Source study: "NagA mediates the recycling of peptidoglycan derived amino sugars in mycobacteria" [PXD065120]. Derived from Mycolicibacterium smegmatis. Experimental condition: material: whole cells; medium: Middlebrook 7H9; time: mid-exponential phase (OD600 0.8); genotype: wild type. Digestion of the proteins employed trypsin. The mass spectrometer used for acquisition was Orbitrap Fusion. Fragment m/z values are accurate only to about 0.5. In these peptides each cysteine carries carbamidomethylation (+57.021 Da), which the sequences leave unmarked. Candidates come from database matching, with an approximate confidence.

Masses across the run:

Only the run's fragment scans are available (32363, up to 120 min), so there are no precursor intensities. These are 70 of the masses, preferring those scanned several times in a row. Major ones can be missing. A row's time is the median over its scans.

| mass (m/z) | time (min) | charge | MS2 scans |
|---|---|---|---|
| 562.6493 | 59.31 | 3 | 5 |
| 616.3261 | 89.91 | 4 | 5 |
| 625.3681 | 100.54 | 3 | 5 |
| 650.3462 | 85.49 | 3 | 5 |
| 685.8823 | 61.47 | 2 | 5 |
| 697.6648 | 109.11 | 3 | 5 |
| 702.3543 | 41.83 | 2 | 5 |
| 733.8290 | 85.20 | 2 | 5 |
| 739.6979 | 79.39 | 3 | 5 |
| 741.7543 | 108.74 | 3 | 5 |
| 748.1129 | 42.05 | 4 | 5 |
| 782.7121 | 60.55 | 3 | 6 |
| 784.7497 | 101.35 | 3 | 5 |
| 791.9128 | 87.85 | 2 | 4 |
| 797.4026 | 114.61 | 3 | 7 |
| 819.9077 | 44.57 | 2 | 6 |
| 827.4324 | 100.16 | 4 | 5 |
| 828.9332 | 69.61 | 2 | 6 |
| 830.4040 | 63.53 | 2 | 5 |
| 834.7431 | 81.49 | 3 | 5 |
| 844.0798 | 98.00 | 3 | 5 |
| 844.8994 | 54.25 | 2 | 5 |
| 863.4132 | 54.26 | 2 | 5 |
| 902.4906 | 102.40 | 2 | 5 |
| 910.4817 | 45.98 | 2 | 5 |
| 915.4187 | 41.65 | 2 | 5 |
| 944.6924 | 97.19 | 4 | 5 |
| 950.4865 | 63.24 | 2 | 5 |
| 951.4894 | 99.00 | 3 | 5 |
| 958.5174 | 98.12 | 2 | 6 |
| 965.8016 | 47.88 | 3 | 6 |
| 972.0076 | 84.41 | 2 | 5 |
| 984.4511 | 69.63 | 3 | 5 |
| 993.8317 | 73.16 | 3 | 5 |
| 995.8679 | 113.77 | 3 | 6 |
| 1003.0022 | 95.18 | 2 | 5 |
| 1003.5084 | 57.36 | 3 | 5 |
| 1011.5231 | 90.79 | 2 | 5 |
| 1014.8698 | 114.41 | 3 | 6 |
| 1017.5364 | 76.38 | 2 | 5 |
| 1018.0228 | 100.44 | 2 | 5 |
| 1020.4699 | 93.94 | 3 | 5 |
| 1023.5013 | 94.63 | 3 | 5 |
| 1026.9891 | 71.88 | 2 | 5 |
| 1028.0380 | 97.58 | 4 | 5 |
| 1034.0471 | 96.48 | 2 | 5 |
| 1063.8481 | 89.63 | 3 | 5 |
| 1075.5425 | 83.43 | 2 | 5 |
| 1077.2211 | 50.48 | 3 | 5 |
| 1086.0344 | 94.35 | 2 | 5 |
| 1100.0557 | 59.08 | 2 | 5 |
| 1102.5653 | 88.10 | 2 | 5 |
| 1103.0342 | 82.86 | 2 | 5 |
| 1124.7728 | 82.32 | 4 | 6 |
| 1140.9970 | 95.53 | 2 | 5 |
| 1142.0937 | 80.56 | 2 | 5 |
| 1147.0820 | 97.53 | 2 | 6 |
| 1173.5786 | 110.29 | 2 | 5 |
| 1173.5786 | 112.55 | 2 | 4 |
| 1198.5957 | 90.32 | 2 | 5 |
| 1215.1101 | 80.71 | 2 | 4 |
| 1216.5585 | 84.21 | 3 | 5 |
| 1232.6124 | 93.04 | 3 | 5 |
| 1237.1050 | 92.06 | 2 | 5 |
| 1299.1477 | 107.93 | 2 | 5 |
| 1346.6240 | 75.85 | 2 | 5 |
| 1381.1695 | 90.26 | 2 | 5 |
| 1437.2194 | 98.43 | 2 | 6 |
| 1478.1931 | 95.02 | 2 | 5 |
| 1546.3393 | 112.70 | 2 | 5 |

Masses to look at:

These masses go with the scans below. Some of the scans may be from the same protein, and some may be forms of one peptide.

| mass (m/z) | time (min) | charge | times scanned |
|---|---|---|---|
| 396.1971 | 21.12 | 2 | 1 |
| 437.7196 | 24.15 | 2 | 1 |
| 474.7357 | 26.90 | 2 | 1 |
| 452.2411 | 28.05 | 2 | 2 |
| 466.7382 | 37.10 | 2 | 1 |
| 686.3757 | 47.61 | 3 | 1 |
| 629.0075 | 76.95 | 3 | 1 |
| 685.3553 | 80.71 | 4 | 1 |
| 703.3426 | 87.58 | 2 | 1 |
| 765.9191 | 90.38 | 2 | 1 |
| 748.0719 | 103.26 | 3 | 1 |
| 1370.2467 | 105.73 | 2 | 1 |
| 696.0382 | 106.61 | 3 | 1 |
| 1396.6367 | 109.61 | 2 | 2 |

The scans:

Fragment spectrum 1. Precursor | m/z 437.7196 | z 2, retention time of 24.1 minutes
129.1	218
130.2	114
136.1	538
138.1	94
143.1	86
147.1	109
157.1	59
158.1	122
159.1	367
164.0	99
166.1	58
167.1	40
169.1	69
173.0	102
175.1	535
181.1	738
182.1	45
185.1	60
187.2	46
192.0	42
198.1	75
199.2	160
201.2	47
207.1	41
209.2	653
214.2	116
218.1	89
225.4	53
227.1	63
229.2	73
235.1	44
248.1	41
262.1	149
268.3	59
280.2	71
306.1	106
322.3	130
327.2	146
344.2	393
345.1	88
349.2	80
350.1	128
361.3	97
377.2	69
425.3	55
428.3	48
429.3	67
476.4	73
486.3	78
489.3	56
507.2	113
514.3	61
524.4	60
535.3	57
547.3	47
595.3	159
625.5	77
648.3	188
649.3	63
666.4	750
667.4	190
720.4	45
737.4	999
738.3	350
Top hit: HAAAYWR
Conf.: secure, 99%
From: Short-chain dehydrogenase/reductase SDR (MSMEI_5838, I7GF94)
Assigned peaks: imm Y (136.1); y1-H2O (157.1); y1-NH3 (158.1); imm W (159.1); y1 (175.1); a2 (181.1); b2 (209.2); b3-H2O (262.1); b3 (280.2); y2-NH3 (344.2); y2 (361.3); a5 (486.3); y3-NH3 (507.2); b5 (514.3); y3 (524.4); y4 (595.3); y5-H2O (648.3); y5 (666.4); y5+i (667.4); y6-NH3 (720.4); y6 (737.4); y6+i (738.3)

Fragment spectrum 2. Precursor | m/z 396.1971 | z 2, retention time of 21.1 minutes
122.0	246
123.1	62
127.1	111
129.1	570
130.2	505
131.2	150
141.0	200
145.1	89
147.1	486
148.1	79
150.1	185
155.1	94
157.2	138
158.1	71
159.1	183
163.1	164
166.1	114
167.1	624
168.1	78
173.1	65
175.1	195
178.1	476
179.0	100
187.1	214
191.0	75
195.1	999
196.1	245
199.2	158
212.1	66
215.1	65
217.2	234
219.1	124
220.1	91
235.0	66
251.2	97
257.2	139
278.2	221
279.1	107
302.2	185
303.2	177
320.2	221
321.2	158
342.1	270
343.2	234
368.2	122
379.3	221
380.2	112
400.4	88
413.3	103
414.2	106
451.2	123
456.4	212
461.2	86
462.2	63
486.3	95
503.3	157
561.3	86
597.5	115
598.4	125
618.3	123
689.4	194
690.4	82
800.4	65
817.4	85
Top hit: GHFATMK
Conf.: secure, 99%
From: Short-chain dehydrogenase/reductase SDR (MSMEI_5838, I7GF94)
Assigned peaks: y1-H2O (129.1); y1 (147.1); a2 (167.1); b2 (195.1); y2 (278.2); b3 (342.1); y3 (379.3); b4 (413.3)

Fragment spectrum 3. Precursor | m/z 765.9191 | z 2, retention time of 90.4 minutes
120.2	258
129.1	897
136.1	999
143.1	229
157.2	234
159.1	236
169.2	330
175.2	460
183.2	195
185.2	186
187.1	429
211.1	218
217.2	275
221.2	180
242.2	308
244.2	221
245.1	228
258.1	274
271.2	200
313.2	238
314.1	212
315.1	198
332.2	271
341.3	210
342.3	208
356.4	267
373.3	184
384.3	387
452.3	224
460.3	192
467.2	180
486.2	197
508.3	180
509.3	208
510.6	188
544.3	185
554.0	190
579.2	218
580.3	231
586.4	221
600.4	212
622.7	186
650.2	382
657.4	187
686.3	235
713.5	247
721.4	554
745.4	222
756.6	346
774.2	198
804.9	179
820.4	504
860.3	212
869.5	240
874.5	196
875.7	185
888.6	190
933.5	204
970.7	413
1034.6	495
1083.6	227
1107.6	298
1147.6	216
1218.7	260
Top hit: AGIAALTLVAAAEM(ox)GR
Conf.: secure, 99%
From: Short-chain dehydrogenase/reductase SDR (MSMEI_5838, I7GF94)
Assigned peaks: b2 (129.1); y1-H2O (157.2); y1 (175.2); b3 (242.2); b4 (313.2); b5 (384.3); y4 (508.3); y5 (579.2); b7-H2O (580.3); y6 (650.2); y7 (721.4); precursor-H2O^2 (756.6); y8 (820.4); y9 (933.5); y10 (1034.6); y11 (1147.6); y12 (1218.7)

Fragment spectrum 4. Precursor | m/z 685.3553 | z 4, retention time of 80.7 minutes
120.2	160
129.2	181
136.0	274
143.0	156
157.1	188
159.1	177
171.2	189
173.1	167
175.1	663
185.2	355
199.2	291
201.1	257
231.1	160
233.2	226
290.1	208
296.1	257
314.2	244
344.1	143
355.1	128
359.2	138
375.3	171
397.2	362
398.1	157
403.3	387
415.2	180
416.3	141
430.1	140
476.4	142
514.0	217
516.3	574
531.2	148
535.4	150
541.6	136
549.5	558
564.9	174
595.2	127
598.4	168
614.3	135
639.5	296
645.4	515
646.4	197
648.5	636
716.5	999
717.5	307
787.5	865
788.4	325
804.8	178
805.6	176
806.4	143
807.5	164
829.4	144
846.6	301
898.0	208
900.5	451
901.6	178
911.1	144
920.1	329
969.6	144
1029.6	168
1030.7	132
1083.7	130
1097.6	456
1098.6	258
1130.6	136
Top hit: KVAEHGLSFGAPTPSETELAAEIIDR
Conf.: secure, 99%
From: Glutamate-1-semialdehyde 2,1-aminomutase (hemL, A0QR33)
Assigned peaks: imm F (120.2); y1-H2O (157.1); y1 (175.1); y2 (290.1); y3 (403.3); b10^2 (514.0); y4 (516.3); b11^2 (549.5); b13-H2O^2 (639.5); y5 (645.4); y5+i (646.4); b13^2 (648.5); y6 (716.5); y6+i (717.5); y7 (787.5); y7+i (788.4); b16^2 (804.8); b17-H2O^2 (846.6); y8 (900.5); y8+i (901.6); b18-H2O^2 (911.1); b18^2 (920.1); b9 (969.6); y9 (1029.6); y9+i (1030.7); b11 (1097.6); b11+i (1098.6); y10 (1130.6)

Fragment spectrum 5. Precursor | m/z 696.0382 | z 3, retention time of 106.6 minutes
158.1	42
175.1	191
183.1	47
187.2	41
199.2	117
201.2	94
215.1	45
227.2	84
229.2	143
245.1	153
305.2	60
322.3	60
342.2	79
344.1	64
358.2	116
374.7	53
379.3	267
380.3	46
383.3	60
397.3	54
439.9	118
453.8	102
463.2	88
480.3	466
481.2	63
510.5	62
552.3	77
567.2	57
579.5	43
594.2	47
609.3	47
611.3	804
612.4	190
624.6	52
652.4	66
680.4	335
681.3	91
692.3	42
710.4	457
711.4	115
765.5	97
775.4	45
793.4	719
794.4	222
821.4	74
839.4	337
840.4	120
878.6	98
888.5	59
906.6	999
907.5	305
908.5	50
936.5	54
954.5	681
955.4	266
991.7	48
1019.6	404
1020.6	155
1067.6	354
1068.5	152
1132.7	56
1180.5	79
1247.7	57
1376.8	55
Top hit: ITAEHGALLILDEVMTGFR
Conf.: secure, 99%
From: Glutamate-1-semialdehyde 2,1-aminomutase (hemL, A0QR33)
Assigned peaks: y1-NH3 (158.1); y1 (175.1); a2 (187.2); b2 (215.1); y2 (322.3); y3 (379.3); y3+i (380.3); b9^2 (453.8); y4-NH3 (463.2); y4 (480.3); y4+i (481.2); b10^2 (510.5); b5 (552.3); y5-NH3 (594.2); b6 (609.3); y5 (611.3); y5+i (612.4); b12^2 (624.6); b7 (680.4); b7+i (681.3); y6-H2O (692.3); y6 (710.4); y6+i (711.4); a8 (765.5); b8-H2O (775.4); b8 (793.4); b8+i (794.4); y7-H2O (821.4); y7 (839.4); y7+i (840.4); a9 (878.6); b9-H2O (888.5); b9 (906.6); b9+i (907.5); y8 (954.5); y8+i (955.4); b10 (1019.6); b10+i (1020.6); y9 (1067.6); y9+i (1068.5); b11 (1132.7); y10 (1180.5); b12 (1247.7); b13 (1376.8)

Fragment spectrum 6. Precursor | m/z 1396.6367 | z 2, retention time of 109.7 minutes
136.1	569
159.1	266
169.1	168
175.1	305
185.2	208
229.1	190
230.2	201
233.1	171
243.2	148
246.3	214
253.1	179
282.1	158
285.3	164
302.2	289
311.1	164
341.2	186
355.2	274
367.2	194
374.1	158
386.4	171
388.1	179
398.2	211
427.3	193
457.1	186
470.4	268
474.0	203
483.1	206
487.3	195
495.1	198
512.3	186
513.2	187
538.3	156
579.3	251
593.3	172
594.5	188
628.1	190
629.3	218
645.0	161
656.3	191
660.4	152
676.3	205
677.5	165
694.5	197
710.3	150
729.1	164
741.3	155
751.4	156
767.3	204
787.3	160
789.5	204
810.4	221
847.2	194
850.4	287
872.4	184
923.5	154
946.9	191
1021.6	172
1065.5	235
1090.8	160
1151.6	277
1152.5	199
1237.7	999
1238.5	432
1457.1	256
Top hit: GVYPPCSAFETWFVSAALDDDAFAR
Conf.: uncertain, 60%
From: Glutamate-1-semialdehyde 2,1-aminomutase (hemL, A0QR33), if the peptide is right
Assigned peaks: imm Y (136.1); imm W (159.1); y1 (175.1); y2-NH3 (229.1); y2 (246.3); b3-H2O (302.2); y5 (579.3); b6-H2O (656.3); y6-H2O (676.3); y6 (694.5); y11 (1151.6); y11+i (1152.5)

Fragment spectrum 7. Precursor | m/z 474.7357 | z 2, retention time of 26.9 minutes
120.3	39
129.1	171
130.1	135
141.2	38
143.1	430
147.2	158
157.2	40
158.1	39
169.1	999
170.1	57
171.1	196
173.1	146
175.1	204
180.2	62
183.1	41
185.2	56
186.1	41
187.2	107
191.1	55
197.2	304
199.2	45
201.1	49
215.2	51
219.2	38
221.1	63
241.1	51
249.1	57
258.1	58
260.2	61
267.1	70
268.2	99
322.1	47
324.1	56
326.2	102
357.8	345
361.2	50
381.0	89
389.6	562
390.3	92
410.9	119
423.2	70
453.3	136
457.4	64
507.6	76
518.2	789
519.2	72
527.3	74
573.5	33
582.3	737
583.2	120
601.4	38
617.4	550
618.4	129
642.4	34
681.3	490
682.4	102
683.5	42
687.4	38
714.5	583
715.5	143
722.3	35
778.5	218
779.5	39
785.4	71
Top hit: VAPVEMM(ox)R
Conf.: favoured, 80%
Could also be: VAPVEM(ox)MR (outside chance, 15%)
Positional isomers that this scan does not fully resolve.
From: Glutamate-1-semialdehyde 2,1-aminomutase (hemL, A0QR33)
Assigned peaks for the first candidate: a2 (143.1); y1-H2O (157.2); b2 (171.1); y1 (175.1); b3 (268.2); y2 (322.1); y6^2 (389.6); y3 (453.3); y4 (582.3); y4+i (583.2); y5 (681.3); y5+i (682.4); y6 (778.5); y6+i (779.5)

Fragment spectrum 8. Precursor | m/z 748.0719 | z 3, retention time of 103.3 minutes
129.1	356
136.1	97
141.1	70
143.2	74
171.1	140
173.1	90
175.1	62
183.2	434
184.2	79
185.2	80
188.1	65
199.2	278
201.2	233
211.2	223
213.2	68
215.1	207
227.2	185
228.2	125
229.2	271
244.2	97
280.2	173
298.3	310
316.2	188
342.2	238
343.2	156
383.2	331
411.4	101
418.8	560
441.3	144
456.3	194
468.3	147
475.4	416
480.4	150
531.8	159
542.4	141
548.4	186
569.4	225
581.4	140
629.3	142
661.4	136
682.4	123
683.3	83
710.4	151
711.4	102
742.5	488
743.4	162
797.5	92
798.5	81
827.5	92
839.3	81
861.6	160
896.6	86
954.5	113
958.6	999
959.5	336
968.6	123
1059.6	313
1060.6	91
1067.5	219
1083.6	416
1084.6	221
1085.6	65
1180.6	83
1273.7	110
Against scan 5, this peptide measures about 156.10 Da heavier. Recurring here: that scan's y1, y4, y6, y7, y8, y9 and y10. Moved by the same mass, divided by the ion's charge: scan 5's b9^2 to 531.8 (b10^2 here).
Top hit: RITAEHGALLILDEVMTGFR
Conf.: secure, 99%
From: Glutamate-1-semialdehyde 2,1-aminomutase (hemL, A0QR33)
Assigned peaks: a1 (129.1); y1 (175.1); b7^2 (383.2); b8^2 (418.8); b9^2 (475.4); y4 (480.4); b10^2 (531.8); y6 (710.4); precursor-H2O^3 (742.5); y15-H2O^2 (827.5); y7 (839.3); y8 (954.5); y9 (1067.5); y10 (1180.6)

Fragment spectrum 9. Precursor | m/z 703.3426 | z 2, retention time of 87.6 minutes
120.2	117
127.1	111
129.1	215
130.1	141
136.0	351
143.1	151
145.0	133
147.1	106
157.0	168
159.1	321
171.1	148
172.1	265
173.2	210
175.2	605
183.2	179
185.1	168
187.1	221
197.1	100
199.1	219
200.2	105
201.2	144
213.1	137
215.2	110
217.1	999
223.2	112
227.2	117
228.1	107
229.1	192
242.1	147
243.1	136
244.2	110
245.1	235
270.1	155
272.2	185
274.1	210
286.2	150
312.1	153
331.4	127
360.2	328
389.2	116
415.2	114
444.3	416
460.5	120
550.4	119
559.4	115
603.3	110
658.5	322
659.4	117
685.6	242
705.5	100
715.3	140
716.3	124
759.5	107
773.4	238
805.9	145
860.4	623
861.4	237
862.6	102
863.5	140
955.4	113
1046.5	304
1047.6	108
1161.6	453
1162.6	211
Top hit: MLDWSDVDVAVR
Conf.: secure, 99%
From: Acyl-CoA dehydrogenase (MSMEG_3783, A0QYT7)
Assigned peaks: imm W (159.1); y1 (175.2); a2 (217.1); b2-H2O (227.2); b2 (245.1); y2 (274.1); b3 (360.2); y4 (444.3); y5 (559.4); y6 (658.5); y6+i (659.4); y7 (773.4); y8 (860.4); y8+i (861.4); y9 (1046.5); y9+i (1047.6); y10 (1161.6); y10+i (1162.6)

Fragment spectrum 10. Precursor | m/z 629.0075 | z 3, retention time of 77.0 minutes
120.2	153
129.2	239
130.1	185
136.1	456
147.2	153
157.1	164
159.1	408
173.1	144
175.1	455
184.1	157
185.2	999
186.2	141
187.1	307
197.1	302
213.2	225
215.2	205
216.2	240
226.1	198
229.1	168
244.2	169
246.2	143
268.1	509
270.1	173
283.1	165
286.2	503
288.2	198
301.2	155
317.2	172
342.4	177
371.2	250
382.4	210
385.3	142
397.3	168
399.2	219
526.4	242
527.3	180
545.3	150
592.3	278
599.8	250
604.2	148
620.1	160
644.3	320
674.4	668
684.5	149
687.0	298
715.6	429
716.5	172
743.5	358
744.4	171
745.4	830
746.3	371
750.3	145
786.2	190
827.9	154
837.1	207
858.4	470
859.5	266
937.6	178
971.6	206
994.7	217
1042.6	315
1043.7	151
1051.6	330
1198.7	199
Top hit: LVGWGSSFGGGHVLTLAAR
Conf.: secure, 99%
From: Alpha/beta hydrolase (MSMEG_4450, A0R0N6)
Assigned peaks: imm F (120.2); y1-H2O (157.1); imm W (159.1); y1 (175.1); a2 (185.2); b2 (213.2); y2 (246.2); b3 (270.1); y3 (317.2); y11^2 (526.4); y12^2 (599.8); y6 (644.3); y14^2 (687.0); y15^2 (715.6); y7 (743.5); y7+i (744.4); y17^2 (837.1); y9 (937.6); y11 (1051.6); y12 (1198.7)

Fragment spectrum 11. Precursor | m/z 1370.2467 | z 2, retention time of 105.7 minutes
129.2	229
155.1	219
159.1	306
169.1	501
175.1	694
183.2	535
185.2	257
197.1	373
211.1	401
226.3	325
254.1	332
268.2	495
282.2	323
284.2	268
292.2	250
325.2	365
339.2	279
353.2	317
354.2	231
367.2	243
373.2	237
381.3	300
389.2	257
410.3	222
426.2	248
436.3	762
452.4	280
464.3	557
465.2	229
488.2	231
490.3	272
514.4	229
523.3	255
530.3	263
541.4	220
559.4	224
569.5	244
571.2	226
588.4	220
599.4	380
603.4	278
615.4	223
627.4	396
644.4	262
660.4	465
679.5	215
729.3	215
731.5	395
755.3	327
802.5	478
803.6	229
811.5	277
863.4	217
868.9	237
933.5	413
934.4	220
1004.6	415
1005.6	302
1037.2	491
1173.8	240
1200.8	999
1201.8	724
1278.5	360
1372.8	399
Top hit: LAPLGPVYQAGTLSGNPVAMAAGLTTLR
Conf.: secure, 99%
From: Glutamate-1-semialdehyde 2,1-aminomutase (hemL, A0QR33)
Assigned peaks: y1 (175.1); b2 (185.2); a3 (254.1); b3 (282.2); a4 (367.2); y3 (389.2); b5 (452.4); y4 (490.3); y5 (603.4); y6 (660.4); y7 (731.5); y8 (802.5); y8+i (803.6); b8 (811.5); y9 (933.5); y9+i (934.4); y10 (1004.6); y10+i (1005.6); y12 (1200.8); y12+i (1201.8); y26^2 (1278.5)

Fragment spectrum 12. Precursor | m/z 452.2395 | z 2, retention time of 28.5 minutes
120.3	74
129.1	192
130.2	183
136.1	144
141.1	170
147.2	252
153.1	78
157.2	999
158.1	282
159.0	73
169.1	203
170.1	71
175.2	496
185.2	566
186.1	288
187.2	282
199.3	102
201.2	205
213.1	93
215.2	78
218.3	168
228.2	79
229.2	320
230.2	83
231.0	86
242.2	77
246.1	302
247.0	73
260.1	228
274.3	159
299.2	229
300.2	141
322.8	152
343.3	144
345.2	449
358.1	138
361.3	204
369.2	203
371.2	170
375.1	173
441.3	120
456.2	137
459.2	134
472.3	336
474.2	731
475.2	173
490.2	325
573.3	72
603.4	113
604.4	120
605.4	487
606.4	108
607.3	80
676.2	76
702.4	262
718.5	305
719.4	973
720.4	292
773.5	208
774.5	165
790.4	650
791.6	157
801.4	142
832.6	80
Top hit: LANMEVAR
Conf.: secure, 99%
From: Acyl-CoA dehydrogenase (MSMEG_3783, A0QYT7)
Assigned peaks: a2 (157.2); y1 (175.2); b2 (185.2); y2-H2O (228.2); y2 (246.1); b3 (299.2); y3 (345.2); y4-H2O (456.2); y4 (474.2); y4+i (475.2); y5 (605.4); y5+i (606.4); y6 (719.4); y6+i (720.4); y7 (790.4); y7+i (791.6)

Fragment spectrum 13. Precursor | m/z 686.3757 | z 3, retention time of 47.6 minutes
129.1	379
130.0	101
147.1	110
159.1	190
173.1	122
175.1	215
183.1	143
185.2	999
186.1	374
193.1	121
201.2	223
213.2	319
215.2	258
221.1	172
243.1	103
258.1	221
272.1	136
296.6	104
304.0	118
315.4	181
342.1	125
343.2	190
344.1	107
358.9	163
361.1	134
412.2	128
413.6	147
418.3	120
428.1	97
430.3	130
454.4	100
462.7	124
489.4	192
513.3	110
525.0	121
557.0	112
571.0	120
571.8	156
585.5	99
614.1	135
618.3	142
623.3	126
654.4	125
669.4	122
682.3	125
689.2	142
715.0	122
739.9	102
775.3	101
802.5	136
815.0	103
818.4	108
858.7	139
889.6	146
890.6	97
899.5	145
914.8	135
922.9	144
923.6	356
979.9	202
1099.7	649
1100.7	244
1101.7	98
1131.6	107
Top hit: VIESSQEGKPISLAEASAIK
Conf.: secure, 99%
From: Acyl-CoA dehydrogenase (MSMEG_3783, A0QYT7)
Assigned peaks: y1-H2O (129.1); y1 (147.1); a2 (185.2); b2 (213.2); y4 (418.3); y5 (489.4); y6 (618.3); y8 (802.5); y16^2 (815.0); y17^2 (858.7); y9 (889.6); y9+i (890.6); b18^2 (899.5); y19^2 (979.9); y11 (1099.7); y11+i (1100.7)

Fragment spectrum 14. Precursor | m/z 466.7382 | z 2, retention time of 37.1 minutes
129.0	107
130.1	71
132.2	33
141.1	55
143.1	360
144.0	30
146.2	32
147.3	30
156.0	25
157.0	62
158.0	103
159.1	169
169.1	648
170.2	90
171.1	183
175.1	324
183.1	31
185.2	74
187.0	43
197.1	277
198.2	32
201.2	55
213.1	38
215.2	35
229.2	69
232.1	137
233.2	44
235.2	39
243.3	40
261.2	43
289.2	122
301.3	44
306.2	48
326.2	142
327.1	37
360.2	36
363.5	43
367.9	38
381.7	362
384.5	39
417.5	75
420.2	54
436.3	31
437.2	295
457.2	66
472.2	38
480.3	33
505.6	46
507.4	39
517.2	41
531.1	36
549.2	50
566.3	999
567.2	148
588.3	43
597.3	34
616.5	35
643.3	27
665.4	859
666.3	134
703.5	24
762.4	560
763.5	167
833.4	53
Top hit: VAPVEMMR
Conf.: secure, 99%
From: Glutamate-1-semialdehyde 2,1-aminomutase (hemL, A0QR33)
Assigned peaks: a2 (143.1); y1-NH3 (158.0); b2 (171.1); y1 (175.1); y2-NH3 (289.2); y2 (306.2); y6^2 (381.7); y3-NH3 (420.2); y3 (437.2); y4-NH3 (549.2); y4 (566.3); y4+i (567.2); y5 (665.4); y5+i (666.3); y6 (762.4); y6+i (763.5); y7 (833.4)

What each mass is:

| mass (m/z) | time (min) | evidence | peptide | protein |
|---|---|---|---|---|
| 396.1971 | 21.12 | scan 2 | GHFATMK | Short-chain dehydrogenase/reductase SDR (I7GF94) |
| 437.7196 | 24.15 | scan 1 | HAAAYWR | Short-chain dehydrogenase/reductase SDR (I7GF94) |
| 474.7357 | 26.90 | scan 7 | VAPVEMM(ox)R (site uncertain) | hemL |
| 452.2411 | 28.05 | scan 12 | LANMEVAR | Acyl-CoA dehydrogenase (A0QYT7) |
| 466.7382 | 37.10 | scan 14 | VAPVEMMR | hemL |
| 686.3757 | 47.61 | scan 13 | VIESSQEGKPISLAEASAIK | Acyl-CoA dehydrogenase (A0QYT7) |
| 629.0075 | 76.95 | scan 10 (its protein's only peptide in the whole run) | LVGWGSSFGGGHVLTLAAR | Alpha/beta hydrolase (A0R0N6) (rests on one peptide) |
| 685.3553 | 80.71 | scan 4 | KVAEHGLSFGAPTPSETELAAEIIDR | hemL |
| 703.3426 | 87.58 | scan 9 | MLDWSDVDVAVR | Acyl-CoA dehydrogenase (A0QYT7) |
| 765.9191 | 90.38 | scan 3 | AGIAALTLVAAAEM(ox)GR | Short-chain dehydrogenase/reductase SDR (I7GF94) |
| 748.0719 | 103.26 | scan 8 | RITAEHGALLILDEVMTGFR | hemL |
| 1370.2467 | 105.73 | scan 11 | LAPLGPVYQAGTLSGNPVAMAAGLTTLR | hemL |
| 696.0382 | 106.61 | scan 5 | ITAEHGALLILDEVMTGFR | hemL |
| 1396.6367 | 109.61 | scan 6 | GVYPPCSAFETWFVSAALDDDAFAR (uncertain) | hemL, if the peptide is right |

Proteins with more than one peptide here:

- Scans 1, 2 and 3: 3 peptides of Short-chain dehydrogenase/reductase SDR (MSMEI_5838, I7GF94). These scans cover residues 127-140 and 176-191 of its 301 residues.
- Scans 4, 5, 7, 8, 11 and 14: 5 peptides of Glutamate-1-semialdehyde 2,1-aminomutase (hemL, A0QR33). These scans cover residues 95-128, 243-262 and 304-331 of its 451 residues. Scan 6 may belong here too.
- Scans 9, 12 and 13: 3 peptides of Acyl-CoA dehydrogenase (MSMEG_3783, A0QYT7). These scans cover residues 2-13, 316-323 and 333-352 of its 411 residues.